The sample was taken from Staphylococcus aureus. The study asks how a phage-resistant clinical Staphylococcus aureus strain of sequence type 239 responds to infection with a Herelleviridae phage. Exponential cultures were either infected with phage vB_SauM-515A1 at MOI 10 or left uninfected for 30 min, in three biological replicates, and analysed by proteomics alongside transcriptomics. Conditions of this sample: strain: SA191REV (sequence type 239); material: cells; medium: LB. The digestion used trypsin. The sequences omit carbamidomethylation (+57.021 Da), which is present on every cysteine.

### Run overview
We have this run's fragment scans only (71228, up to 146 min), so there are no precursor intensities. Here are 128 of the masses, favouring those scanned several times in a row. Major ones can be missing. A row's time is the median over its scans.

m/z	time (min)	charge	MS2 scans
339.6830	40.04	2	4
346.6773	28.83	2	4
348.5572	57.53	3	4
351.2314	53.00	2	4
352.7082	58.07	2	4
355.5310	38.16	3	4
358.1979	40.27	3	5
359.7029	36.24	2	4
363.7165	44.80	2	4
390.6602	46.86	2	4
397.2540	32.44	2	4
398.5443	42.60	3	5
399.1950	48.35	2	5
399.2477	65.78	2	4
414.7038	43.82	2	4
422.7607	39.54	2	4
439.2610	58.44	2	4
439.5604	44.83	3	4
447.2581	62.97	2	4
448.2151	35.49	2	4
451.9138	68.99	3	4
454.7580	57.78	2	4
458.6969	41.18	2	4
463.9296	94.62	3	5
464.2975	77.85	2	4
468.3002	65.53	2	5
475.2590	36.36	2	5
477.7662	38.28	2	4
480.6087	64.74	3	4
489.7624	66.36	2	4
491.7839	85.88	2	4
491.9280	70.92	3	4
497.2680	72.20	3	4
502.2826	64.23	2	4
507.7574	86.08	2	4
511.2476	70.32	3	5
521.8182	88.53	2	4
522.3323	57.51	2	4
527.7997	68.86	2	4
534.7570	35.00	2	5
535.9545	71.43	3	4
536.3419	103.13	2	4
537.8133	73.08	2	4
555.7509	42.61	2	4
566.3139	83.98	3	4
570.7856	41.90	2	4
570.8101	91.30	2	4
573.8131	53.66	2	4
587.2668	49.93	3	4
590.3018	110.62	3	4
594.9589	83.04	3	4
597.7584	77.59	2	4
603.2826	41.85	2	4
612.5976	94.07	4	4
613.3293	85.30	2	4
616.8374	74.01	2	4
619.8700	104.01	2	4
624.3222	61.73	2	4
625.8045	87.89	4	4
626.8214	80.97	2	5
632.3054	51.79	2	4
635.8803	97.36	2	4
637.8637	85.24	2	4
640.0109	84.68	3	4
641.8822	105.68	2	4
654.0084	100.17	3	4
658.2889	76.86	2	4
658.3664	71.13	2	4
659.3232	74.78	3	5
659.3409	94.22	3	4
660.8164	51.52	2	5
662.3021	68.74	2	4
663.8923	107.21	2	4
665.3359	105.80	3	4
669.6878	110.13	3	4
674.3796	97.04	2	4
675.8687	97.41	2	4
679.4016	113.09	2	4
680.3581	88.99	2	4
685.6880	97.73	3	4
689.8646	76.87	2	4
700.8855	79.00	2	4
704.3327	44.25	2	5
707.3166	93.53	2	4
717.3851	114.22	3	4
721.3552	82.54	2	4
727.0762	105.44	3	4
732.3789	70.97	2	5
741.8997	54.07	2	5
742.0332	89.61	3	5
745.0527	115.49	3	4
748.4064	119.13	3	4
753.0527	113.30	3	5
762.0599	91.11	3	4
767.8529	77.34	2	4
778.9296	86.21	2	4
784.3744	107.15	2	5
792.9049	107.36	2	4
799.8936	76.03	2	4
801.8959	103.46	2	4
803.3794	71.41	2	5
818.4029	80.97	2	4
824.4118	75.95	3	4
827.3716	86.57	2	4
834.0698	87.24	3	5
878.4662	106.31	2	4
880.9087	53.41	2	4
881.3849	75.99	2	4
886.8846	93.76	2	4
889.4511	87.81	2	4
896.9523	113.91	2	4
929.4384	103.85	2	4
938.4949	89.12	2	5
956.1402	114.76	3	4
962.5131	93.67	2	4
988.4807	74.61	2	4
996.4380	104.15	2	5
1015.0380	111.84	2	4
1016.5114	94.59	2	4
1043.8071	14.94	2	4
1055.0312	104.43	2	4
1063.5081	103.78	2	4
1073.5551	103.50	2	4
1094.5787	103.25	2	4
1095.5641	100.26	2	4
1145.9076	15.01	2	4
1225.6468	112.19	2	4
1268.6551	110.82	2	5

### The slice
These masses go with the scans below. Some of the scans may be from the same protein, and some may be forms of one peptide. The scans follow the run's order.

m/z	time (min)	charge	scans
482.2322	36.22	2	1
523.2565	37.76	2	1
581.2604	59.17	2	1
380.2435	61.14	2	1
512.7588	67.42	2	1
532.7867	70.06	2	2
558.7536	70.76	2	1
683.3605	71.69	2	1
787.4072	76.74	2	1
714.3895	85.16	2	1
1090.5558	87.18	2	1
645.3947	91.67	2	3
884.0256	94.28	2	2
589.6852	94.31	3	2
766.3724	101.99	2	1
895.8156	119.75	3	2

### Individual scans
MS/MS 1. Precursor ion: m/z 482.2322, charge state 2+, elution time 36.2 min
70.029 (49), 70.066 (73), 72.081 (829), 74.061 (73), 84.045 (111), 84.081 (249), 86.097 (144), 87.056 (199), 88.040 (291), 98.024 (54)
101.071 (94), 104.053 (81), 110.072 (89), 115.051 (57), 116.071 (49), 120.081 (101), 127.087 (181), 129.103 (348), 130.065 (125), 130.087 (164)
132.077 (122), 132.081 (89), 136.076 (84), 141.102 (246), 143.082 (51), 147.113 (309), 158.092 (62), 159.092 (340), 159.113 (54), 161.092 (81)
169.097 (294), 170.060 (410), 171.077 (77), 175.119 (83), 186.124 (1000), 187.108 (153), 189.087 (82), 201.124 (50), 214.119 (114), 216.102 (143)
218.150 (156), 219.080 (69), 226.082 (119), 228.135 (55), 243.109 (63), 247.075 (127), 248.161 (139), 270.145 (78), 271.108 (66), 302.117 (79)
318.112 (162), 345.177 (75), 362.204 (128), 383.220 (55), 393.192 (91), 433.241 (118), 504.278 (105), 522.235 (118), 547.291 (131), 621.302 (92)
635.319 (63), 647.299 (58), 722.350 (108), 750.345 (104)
Assignment: NVDMAANTK
P(correct): 0.99
Protein: NAD-dependent epimerase/dehydratase (SAMEA4552975_01984, A0AAN1ZQW4)
Labelled peaks:
72.081 → Imm-V
74.061 → Imm-T
84.081 → Imm-K-NH3
87.056 → a1
88.040 → Imm-D
104.053 → Imm-M
129.103 → y1-H2O
130.087 → y1-NH3
147.113 → y1
186.124 → a2
214.119 → b2
248.161 → y2
318.112 → internal DMA
345.177 → y3-NH3
362.204 → y3
433.241 → y4
504.278 → y5
635.319 → y6
750.345 → y7

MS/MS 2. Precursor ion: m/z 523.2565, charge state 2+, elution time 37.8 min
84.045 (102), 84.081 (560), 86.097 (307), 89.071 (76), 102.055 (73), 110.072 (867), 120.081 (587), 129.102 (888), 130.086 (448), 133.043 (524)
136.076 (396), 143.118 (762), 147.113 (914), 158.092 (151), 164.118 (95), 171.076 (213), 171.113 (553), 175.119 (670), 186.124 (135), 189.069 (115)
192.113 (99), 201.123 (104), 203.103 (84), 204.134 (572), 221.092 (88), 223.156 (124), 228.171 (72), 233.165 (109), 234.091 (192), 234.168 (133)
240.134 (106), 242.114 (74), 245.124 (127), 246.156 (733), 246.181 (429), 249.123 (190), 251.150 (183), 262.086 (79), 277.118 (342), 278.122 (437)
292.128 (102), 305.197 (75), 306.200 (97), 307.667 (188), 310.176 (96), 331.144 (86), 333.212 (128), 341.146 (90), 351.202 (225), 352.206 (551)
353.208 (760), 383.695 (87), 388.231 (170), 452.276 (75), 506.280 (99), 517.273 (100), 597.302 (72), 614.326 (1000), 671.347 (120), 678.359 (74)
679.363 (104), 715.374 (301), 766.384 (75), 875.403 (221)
Assignment: VACTPENVR
P(correct): 0.99
Protein: Alanine dehydrogenase 1 (ald1, P63478)
Labelled peaks:
84.045 → Imm-E-H2O
102.055 → Imm-E
133.043 → Imm-C(cam)
143.118 → a2
158.092 → y1-NH3
171.113 → b2
175.119 → y1
307.667 → y5(2+)
331.144 → b3
341.146 → internal PEN
388.231 → y3
517.273 → y4
597.302 → y5-NH3
614.326 → y5
715.374 → y6
875.403 → y7

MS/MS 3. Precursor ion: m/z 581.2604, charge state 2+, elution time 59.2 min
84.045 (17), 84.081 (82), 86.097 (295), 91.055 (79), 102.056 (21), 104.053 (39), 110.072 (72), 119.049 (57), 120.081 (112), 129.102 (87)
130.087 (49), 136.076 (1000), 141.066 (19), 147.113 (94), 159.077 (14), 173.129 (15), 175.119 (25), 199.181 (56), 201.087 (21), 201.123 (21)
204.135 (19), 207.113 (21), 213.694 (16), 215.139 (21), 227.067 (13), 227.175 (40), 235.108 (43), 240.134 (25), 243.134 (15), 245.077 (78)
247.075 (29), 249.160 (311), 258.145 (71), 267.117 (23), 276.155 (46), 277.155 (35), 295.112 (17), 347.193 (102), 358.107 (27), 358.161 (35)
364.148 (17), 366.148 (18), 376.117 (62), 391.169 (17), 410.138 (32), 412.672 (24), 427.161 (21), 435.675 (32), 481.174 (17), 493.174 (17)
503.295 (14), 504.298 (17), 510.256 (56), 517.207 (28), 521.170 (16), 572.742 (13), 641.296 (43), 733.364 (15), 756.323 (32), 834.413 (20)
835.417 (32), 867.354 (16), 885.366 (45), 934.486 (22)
Assignment: YLEDMYAEK
P(correct): 0.99
Protein: Alanine dehydrogenase 1 (ald1, P63478)
Labelled peaks:
84.045 → Imm-E-H2O
84.081 → Imm-K-NH3
86.097 → Imm-L/I
102.056 → Imm-E
104.053 → Imm-M
129.102 → y1-H2O
130.087 → y1-NH3
136.076 → Imm-Y
147.113 → y1
201.087 → internal AE
207.113 → internal YA-CO
215.139 → internal LE-CO
227.067 → internal ED-H2O
235.108 → internal YA
243.134 → internal LE
245.077 → internal ED
247.075 → internal DM
249.160 → a2
258.145 → y2-H2O
267.117 → internal MY-CO
276.155 → y2
277.155 → b2
295.112 → internal MY
347.193 → y3
358.107 → internal EDM-H2O
358.161 → internal LED
364.148 → internal YAE
366.148 → internal MYA
376.117 → internal EDM
410.138 → internal DMY
481.174 → internal DMYA
510.256 → y4
572.742 → precursor-NH3(2+)
641.296 → y5
756.323 → y6
867.354 → y7-H2O
885.366 → y7

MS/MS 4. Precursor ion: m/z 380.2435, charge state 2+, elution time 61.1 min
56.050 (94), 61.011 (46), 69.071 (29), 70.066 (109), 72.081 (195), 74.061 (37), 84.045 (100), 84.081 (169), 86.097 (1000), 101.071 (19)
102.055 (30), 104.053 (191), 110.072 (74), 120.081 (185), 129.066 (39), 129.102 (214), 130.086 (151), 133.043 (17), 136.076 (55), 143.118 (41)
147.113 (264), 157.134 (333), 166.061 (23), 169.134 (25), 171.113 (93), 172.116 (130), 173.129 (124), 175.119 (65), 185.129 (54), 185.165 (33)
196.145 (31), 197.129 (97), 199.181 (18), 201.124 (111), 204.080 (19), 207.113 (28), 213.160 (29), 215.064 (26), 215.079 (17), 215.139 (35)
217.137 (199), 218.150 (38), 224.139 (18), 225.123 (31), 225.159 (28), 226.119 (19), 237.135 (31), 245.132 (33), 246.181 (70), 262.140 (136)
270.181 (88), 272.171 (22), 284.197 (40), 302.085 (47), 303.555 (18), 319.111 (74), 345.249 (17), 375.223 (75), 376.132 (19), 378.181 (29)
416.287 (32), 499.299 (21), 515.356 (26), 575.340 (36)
Assignment: MLVAVVK
P(correct): 0.98
Protein: Alanine dehydrogenase 1 (ald1, P63478)
Labelled peaks:
72.081 → Imm-V
84.081 → Imm-K-NH3
86.097 → Imm-L/I
104.053 → Imm-M
129.102 → y1-H2O
130.086 → y1-NH3
147.113 → y1
217.137 → a2
245.132 → b2
246.181 → y2
270.181 → internal VAV
284.197 → internal LVA
345.249 → y3
416.287 → y4
515.356 → y5

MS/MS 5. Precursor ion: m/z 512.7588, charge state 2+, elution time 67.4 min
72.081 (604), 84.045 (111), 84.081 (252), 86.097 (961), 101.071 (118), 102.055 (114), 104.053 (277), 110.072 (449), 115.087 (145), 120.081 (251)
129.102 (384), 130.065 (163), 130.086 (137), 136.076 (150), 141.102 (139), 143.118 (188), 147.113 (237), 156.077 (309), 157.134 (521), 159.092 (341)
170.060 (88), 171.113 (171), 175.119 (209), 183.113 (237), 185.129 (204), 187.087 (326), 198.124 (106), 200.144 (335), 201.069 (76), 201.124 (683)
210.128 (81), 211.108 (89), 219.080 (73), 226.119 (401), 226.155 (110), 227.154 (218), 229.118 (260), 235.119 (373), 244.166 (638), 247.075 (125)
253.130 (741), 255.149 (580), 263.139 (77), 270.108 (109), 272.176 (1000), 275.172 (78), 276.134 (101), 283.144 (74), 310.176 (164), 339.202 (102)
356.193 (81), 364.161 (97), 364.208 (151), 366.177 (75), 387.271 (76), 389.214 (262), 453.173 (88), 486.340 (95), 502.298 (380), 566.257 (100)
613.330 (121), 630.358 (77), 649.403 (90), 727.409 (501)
Assignment: MDEYVVLR
P(correct): 0.99
Protein: NAD-dependent epimerase/dehydratase (SAMEA4552975_01984, A0AAN1ZQW4)
Labelled peaks:
72.081 → Imm-V
84.045 → Imm-E-H2O
86.097 → Imm-L/I
102.055 → Imm-E
104.053 → Imm-M
136.076 → Imm-Y
175.119 → y1
219.080 → a2
247.075 → b2
387.271 → y3
486.340 → y4
649.403 → y5

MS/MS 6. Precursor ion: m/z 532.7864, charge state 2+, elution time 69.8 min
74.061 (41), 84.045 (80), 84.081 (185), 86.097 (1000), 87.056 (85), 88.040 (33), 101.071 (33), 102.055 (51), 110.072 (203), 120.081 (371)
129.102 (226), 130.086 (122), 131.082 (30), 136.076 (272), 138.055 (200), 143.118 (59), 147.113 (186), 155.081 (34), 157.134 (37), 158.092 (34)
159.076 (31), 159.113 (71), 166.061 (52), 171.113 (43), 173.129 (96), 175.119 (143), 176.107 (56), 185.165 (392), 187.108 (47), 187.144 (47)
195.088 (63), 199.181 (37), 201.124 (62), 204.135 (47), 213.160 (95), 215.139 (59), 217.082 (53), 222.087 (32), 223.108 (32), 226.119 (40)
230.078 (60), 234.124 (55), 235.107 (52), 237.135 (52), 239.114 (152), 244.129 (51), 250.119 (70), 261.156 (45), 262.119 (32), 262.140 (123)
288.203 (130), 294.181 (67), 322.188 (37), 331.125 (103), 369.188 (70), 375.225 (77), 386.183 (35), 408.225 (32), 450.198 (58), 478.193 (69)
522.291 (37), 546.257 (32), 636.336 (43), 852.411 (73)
Assignment: VLTDNFLDK
P(correct): 0.99
Protein: Rhomboid family protein (BN1321_260187, A0A0U1MLT8)
Labelled peaks:
74.061 → Imm-T
84.081 → Imm-K-NH3
86.097 → Imm-L/I
87.056 → Imm-N
88.040 → Imm-D
120.081 → Imm-F
129.102 → y1-H2O
130.086 → y1-NH3
147.113 → y1
185.165 → a2
187.144 → internal LT-CO
213.160 → b2
215.139 → internal LT
217.082 → internal TD
230.078 → internal DN
234.124 → internal NF-CO
244.129 → y2-H2O
262.119 → internal NF
262.140 → y2
331.125 → internal TDN
375.225 → y3
478.193 → internal TDNF
522.291 → y4
636.336 → y5
852.411 → y7

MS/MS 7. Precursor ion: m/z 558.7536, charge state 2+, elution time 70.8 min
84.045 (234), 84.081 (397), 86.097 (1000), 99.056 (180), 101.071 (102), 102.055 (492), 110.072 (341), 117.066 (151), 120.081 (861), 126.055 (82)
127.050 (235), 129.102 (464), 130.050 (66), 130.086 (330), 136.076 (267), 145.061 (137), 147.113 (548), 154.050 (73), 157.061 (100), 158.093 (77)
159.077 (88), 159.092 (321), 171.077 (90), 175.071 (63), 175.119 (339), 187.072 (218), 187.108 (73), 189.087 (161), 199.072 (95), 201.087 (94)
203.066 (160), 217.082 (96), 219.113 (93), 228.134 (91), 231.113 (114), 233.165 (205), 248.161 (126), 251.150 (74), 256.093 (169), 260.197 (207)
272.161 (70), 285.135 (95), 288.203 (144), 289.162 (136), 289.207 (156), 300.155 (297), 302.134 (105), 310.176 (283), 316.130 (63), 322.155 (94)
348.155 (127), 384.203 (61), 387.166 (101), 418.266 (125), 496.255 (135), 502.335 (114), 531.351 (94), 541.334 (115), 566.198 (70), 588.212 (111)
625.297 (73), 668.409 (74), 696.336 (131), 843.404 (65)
Assignment: GSEFAEWYK
P(correct): 0.99
Protein: NAD-dependent epimerase/dehydratase (SAMEA4552975_01984, A0AAN1ZQW4)
Labelled peaks:
84.045 → Imm-E-H2O
84.081 → Imm-K-NH3
102.055 → Imm-E
117.066 → a2
120.081 → Imm-F
127.050 → b2-H2O
129.102 → y1-H2O
130.086 → y1-NH3
136.076 → Imm-Y
145.061 → b2
147.113 → y1
159.092 → Imm-W
256.093 → b3-H2O
310.176 → y2
348.155 → internal EFA
387.166 → internal AEW
496.255 → y3
625.297 → y4
696.336 → y5
843.404 → y6

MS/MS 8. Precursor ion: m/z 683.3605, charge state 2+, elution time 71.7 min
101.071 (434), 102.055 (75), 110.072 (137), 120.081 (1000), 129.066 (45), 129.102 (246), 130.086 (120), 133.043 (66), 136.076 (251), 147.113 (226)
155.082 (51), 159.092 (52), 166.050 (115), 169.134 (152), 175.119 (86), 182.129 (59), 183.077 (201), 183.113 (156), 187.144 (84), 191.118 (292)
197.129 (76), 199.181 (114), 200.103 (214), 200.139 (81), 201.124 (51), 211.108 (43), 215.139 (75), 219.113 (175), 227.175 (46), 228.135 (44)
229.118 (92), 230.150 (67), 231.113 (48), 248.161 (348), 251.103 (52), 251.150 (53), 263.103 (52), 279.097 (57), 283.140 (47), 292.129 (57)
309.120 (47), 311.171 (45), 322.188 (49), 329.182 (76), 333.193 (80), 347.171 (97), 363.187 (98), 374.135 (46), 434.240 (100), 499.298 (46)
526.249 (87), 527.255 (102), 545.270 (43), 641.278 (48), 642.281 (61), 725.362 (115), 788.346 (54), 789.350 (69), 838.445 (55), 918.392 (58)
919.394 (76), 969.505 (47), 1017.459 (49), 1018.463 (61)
Assignment: AQGGTLIYQTWK
P(correct): 0.99
Protein: NAD-dependent epimerase/dehydratase (SAMEA4552975_01984, A0AAN1ZQW4)
Labelled peaks:
101.071 → Imm-Q
129.102 → y1-H2O
130.086 → y1-NH3
136.076 → Imm-Y
147.113 → y1
159.092 → Imm-W
183.077 → b2-NH3
200.103 → b2
329.182 → internal GGTL
333.193 → y2
434.240 → y3
545.270 → y4-NH3
725.362 → y5
838.445 → y6

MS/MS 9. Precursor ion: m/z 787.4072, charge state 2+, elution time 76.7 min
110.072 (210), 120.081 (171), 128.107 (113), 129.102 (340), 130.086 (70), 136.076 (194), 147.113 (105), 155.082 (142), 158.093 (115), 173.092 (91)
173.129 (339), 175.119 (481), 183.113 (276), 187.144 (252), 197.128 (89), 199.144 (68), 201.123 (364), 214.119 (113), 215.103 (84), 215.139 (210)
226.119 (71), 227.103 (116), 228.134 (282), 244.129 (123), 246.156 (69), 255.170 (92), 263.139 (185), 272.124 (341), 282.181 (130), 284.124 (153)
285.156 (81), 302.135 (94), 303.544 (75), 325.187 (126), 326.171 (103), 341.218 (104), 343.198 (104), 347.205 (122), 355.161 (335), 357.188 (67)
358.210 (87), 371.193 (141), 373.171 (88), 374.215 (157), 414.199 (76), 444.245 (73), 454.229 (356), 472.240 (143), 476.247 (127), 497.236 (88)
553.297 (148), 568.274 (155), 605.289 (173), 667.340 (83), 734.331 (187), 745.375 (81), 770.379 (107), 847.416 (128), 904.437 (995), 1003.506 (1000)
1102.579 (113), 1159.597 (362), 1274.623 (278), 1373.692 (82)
Assignment: VTVDGVVGLEEETAR
P(correct): 0.99
Protein: NAD-dependent epimerase/dehydratase (SAMEA4552975_01984, A0AAN1ZQW4)
Labelled peaks:
155.082 → internal TA-H2O
158.093 → y1-NH3
173.092 → internal TA
173.129 → a2
175.119 → y1
183.113 → b2-H2O
199.144 → internal VV
201.123 → b2
215.103 → internal VD
246.156 → y2
272.124 → internal VDG
282.181 → b3-H2O
284.124 → internal ETA-H2O
302.135 → internal ETA
347.205 → y3
371.193 → internal VDGV
373.171 → internal TVDG
444.245 → a5
454.229 → b5-H2O
472.240 → b5
476.247 → y4
553.297 → b6-H2O
605.289 → y5
734.331 → y6
847.416 → y7
904.437 → y8
1003.506 → y9
1102.579 → y10
1159.597 → y11
1274.623 → y12
1373.692 → y13

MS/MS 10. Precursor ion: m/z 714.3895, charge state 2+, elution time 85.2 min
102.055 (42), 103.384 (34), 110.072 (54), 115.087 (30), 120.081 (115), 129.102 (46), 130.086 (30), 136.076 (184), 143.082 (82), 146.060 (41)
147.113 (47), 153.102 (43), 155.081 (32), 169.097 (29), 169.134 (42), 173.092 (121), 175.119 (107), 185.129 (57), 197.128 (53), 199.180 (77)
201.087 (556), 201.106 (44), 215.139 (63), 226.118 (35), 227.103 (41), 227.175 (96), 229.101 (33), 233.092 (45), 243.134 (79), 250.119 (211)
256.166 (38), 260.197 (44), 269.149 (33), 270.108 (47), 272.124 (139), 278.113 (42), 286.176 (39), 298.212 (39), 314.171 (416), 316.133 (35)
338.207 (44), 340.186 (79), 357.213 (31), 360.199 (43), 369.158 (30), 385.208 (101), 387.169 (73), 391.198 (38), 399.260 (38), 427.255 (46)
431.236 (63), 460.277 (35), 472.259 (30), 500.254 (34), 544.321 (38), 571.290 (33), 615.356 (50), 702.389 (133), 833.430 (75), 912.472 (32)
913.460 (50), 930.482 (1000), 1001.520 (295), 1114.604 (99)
Assignment: AELLAPMSAIAGQR
P(correct): 0.99
Protein: Alanine dehydrogenase 1 (ald1, P63478)
Labelled peaks:
102.055 → Imm-E
169.097 → internal AP
173.092 → a2
175.119 → y1
185.129 → internal LA
199.180 → internal LL-CO
201.087 → b2
201.106 → internal PM-CO
215.139 → internal EL-CO
227.175 → internal LL
229.101 → internal PM
243.134 → internal EL
256.166 → internal AIA
286.176 → a3
298.212 → internal LLA
314.171 → b3
316.133 → internal PMS
360.199 → y3
387.169 → internal APMS
399.260 → a4
427.255 → b4
431.236 → y4
500.254 → internal PMSAI
544.321 → y5
571.290 → internal PMSAIA
615.356 → y6
702.389 → y7
833.430 → y8
912.472 → y9-H2O
913.460 → y9-NH3
930.482 → y9
1001.520 → y10
1114.604 → y11

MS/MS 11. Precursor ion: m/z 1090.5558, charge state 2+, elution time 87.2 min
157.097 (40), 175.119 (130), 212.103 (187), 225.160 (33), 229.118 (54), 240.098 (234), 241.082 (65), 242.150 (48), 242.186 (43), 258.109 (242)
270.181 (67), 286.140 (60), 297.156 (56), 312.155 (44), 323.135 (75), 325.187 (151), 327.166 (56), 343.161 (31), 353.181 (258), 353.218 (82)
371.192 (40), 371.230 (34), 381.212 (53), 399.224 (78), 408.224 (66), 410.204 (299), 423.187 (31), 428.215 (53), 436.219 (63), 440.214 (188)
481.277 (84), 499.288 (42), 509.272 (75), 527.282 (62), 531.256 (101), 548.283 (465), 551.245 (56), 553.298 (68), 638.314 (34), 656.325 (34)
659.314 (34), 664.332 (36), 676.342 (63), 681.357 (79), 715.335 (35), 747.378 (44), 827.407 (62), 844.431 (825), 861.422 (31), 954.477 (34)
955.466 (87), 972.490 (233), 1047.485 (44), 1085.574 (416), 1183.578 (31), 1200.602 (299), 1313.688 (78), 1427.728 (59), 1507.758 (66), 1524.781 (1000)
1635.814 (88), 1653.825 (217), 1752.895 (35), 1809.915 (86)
Assignment: EQLGVEPNIDIQPAQPFER
P(correct): 0.99
Protein: NAD-dependent epimerase/dehydratase (SAMEA4552975_01984, A0AAN1ZQW4)
Labelled peaks:
157.097 → internal GV
175.119 → y1
212.103 → internal PN
229.118 → internal VE
240.098 → b2-H2O
241.082 → b2-NH3
242.150 → internal QL
258.109 → b2
270.181 → internal LGV
286.140 → internal GVE
297.156 → internal QPA
325.187 → internal PNI
343.161 → internal NID
353.181 → b3-H2O
371.192 → b3
399.224 → internal LGVE
410.204 → b4-H2O
428.215 → b4
440.214 → internal VEPN
499.288 → a5
509.272 → b5-H2O
527.282 → b5
531.256 → y4-NH3
548.283 → y4
553.298 → internal PNIDI
638.314 → b6-H2O
656.325 → b6
659.314 → y5-NH3
676.342 → y5
681.357 → internal PNIDIQ
747.378 → y6
844.431 → y7
954.477 → y8-H2O
955.466 → y8-NH3
972.490 → y8
1085.574 → y9
1183.578 → y10-NH3
1200.602 → y10
1313.688 → y11
1427.728 → y12
1507.758 → y13-NH3
1524.781 → y13
1635.814 → y14-H2O
1653.825 → y14
1752.895 → y15
1809.915 → y16

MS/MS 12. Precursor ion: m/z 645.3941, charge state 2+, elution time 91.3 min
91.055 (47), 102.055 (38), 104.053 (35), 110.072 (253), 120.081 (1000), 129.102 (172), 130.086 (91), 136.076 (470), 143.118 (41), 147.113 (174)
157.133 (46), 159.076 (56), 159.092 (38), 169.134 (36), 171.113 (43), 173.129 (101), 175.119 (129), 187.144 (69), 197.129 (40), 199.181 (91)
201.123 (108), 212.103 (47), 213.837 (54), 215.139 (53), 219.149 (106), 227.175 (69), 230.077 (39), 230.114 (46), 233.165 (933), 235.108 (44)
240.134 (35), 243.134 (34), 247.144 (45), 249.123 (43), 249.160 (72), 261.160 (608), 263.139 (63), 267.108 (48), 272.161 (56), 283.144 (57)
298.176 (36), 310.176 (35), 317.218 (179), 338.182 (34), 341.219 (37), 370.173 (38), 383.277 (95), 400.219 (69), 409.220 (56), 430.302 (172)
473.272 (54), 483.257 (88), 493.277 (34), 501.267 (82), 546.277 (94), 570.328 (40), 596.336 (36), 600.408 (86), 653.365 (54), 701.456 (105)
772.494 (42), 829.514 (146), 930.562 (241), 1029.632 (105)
Assignment: IFVTGATGLIGIK
P(correct): 0.99
Protein: NAD-dependent epimerase/dehydratase (SAMEA4552975_01984, A0AAN1ZQW4)
Labelled peaks:
120.081 → Imm-F
129.102 → y1-H2O
130.086 → y1-NH3
143.118 → internal GL-CO
147.113 → y1
159.076 → internal TG
171.113 → internal GL
173.129 → internal VT-CO
199.181 → internal LI-CO
201.123 → internal VT
212.103 → internal TGA-H2O
219.149 → internal FV-CO
227.175 → internal LI
230.114 → internal TGA
233.165 → a2
247.144 → internal FV
261.160 → b2
272.161 → internal TGL
317.218 → y3
341.219 → internal GLIG
430.302 → y4
600.408 → y6
701.456 → y7
772.494 → y8
829.514 → y9
930.562 → y10
1029.632 → y11

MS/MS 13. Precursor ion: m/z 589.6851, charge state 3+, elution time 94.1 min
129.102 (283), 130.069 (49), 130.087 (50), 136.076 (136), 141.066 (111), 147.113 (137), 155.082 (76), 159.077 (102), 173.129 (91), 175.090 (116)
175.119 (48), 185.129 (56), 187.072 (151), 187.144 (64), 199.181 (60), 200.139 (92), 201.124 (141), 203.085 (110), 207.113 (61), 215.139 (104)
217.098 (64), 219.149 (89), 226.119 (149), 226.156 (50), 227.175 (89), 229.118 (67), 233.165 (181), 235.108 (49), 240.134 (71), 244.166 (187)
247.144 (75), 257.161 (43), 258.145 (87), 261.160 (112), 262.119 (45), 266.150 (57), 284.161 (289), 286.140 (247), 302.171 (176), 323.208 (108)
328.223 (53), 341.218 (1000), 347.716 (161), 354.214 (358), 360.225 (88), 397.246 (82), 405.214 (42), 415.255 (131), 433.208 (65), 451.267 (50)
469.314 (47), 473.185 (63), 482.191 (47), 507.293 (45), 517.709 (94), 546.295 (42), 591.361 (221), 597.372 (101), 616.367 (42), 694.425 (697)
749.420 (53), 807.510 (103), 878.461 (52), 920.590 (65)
Assignment: ADVFISTILIPGAKPPK
P(correct): 0.99
Protein: Alanine dehydrogenase 1 (ald1, P63478)
Labelled peaks:
129.102 → y1-H2O
130.087 → y1-NH3
147.113 → y1
155.082 → internal PG
159.077 → a2
173.129 → internal IS-CO
187.072 → b2
187.144 → internal TI-CO
199.181 → internal IL-CO
200.139 → internal AK
201.124 → internal IS
215.139 → internal TI
219.149 → internal VF-CO
226.119 → internal PGA
226.156 → y2-H2O
227.175 → internal IL
233.165 → internal FI-CO
244.166 → y2
247.144 → internal VF
257.161 → internal GAK
258.145 → a3
261.160 → internal FI
284.161 → internal IST-H2O
286.140 → b3
302.171 → internal IST
323.208 → y3-H2O
328.223 → internal TIL
341.218 → y3
347.716 → y7(2+)
354.214 → internal PGAK
405.214 → a4
415.255 → internal ISTI
433.208 → b4
451.267 → internal PGAKP
469.314 → y4
546.295 → b5
597.372 → y6
694.425 → y7
807.510 → y8
920.590 → y9
Probable second peptide in the scan: MAVEEIFNVK/2 at m/z 590.31, with b2 203.085, y3 360.225, y4 507.293, y6 749.420, y7 878.461

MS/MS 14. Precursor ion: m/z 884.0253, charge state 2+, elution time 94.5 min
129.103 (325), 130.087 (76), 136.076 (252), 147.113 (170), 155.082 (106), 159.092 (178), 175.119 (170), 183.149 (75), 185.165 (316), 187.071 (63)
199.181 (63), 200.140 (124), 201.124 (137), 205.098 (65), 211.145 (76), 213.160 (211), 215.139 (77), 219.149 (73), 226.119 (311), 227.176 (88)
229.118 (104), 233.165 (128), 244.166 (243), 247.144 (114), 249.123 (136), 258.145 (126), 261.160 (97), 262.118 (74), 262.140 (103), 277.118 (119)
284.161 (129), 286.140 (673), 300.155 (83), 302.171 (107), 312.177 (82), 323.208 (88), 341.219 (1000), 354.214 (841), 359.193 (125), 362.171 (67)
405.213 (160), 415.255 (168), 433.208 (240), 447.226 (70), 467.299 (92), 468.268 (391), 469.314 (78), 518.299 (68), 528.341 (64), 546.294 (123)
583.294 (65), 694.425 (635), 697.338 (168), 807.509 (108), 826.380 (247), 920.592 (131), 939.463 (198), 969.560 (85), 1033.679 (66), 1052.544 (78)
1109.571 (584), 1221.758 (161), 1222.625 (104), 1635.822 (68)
The same neutral mass as scan 13, at another charge and at about the same time. Shared peaks include that scan's b5, y1, y2, y3, y4, y7, y8 and y9.
Assignment: ADVFISTILIPGAKPPK
P(correct): 0.99
Protein: Alanine dehydrogenase 1 (ald1, P63478)
Labelled peaks:
129.103 → y1-H2O
130.087 → y1-NH3
147.113 → y1
187.071 → b2
226.119 → internal PGA
244.166 → y2
258.145 → a3
284.161 → internal IST-H2O
286.140 → b3
302.171 → internal IST
323.208 → y3-H2O
341.219 → y3
354.214 → internal PGAK
362.171 → internal DVF
405.213 → a4
415.255 → internal ISTI
433.208 → b4
469.314 → y4
518.299 → a5
546.294 → b5
694.425 → y7
807.509 → y8
920.592 → y9
1033.679 → y10
1221.758 → y12

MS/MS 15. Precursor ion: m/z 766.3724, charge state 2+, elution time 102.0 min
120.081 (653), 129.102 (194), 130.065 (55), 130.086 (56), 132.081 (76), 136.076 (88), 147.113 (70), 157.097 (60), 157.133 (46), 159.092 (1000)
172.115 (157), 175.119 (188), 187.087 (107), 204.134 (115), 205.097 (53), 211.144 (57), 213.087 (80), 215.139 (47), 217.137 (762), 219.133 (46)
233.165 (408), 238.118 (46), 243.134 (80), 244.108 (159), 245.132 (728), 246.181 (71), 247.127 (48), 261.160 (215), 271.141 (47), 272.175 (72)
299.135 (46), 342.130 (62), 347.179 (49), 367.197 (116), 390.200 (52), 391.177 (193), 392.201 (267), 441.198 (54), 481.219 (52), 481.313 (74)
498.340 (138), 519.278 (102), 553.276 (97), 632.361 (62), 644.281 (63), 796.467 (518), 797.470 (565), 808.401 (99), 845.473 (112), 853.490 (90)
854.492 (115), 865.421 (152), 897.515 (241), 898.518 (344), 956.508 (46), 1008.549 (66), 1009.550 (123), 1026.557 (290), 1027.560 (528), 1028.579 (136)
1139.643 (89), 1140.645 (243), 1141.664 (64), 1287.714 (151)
Assignment: FGWLYGPGTWYGK
P(correct): 0.99
Protein: NAD-dependent epimerase/dehydratase (SAMEA4552975_01984, A0AAN1ZQW4)
Labelled peaks:
120.081 → Imm-F
129.102 → y1-H2O
130.086 → y1-NH3
136.076 → Imm-Y
147.113 → y1
159.092 → Imm-W
187.087 → b2-H2O
204.134 → y2
205.097 → b2
367.197 → y3
391.177 → b3
553.276 → y4
808.401 → y7
865.421 → y8
Probable second peptide in the scan: MLFIETPSNPLLR/2 at m/z 765.92, with y1 175.119, b2 245.132, b3 392.201, y4 498.340, y7 796.467, y8 897.515, y9 1026.557, y10 1139.643

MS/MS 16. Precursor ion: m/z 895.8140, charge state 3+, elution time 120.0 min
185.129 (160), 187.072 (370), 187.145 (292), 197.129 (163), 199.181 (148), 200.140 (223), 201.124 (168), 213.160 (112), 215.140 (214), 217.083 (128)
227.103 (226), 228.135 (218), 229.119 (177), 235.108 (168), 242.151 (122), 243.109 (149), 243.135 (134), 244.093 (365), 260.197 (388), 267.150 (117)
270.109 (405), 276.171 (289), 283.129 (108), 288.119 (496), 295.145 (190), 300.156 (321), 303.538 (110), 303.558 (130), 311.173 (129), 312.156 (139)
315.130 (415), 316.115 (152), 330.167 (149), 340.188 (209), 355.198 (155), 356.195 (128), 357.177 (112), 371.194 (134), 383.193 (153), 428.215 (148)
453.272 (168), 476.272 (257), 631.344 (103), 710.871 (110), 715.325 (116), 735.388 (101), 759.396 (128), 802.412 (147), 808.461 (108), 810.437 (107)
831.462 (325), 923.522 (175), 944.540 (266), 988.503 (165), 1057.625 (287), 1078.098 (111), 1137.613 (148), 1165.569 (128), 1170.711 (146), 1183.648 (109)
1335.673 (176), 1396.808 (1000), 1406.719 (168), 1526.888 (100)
Assignment: ADTIDQALADFKPEIIINQITDLK
P(correct): 0.90
Protein: NAD-dependent epimerase/dehydratase (SAMEA4552975_01984, A0AAN1ZQW4)
Labelled peaks:
187.072 → b2
260.197 → y2
270.109 → b3-H2O
288.119 → b3
300.156 → internal LAD
312.156 → internal DTI-H2O
315.130 → internal DQA
330.167 → internal DTI
340.188 → internal PEI
355.198 → internal KPE
356.195 → internal INQ
357.177 → internal IDQ
371.194 → internal ALAD
383.193 → b4-H2O
428.215 → internal IDQA
453.272 → internal PEII
476.272 → y4
715.325 → b7
831.462 → y7
944.540 → y8
1057.625 → y9
1170.711 → y10
1396.808 → y12

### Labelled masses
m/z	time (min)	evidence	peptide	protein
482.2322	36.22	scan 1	NVDMAANTK	NAD-dependent epimerase/dehydratase (A0AAN1ZQW4)
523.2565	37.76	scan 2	VACTPENVR	ald1
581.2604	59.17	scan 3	YLEDMYAEK	ald1
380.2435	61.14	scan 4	MLVAVVK	ald1
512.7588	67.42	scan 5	MDEYVVLR	NAD-dependent epimerase/dehydratase (A0AAN1ZQW4)
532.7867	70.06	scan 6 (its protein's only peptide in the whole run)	VLTDNFLDK	Rhomboid family protein (A0A0U1MLT8) (rests on one peptide)
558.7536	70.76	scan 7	GSEFAEWYK	NAD-dependent epimerase/dehydratase (A0AAN1ZQW4)
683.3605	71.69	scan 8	AQGGTLIYQTWK	NAD-dependent epimerase/dehydratase (A0AAN1ZQW4)
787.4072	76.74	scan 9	VTVDGVVGLEEETAR	NAD-dependent epimerase/dehydratase (A0AAN1ZQW4)
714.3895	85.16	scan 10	AELLAPMSAIAGQR	ald1
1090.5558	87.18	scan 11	EQLGVEPNIDIQPAQPFER	NAD-dependent epimerase/dehydratase (A0AAN1ZQW4)
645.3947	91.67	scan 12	IFVTGATGLIGIK	NAD-dependent epimerase/dehydratase (A0AAN1ZQW4)
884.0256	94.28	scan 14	ADVFISTILIPGAKPPK	ald1
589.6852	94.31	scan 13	ADVFISTILIPGAKPPK	ald1
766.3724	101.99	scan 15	FGWLYGPGTWYGK	NAD-dependent epimerase/dehydratase (A0AAN1ZQW4)
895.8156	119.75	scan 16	ADTIDQALADFKPEIIINQITDLK	NAD-dependent epimerase/dehydratase (A0AAN1ZQW4)

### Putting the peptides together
- Scans 1, 5, 7, 8, 9, 11, 12, 15 and 16: 9 peptides of NAD-dependent epimerase/dehydratase (SAMEA4552975_01984, A0AAN1ZQW4). These scans cover residues 4-16, 56-88, 141-176, 229-256 and 265-276 of its 283 residues.
- Scans 2, 3, 4, 10, 13 and 14: 5 peptides of Alanine dehydrogenase 1 (ald1, P63478). These scans cover residues 1-7, 16-24, 124-137, 206-214 and 233-249 of its 372 residues.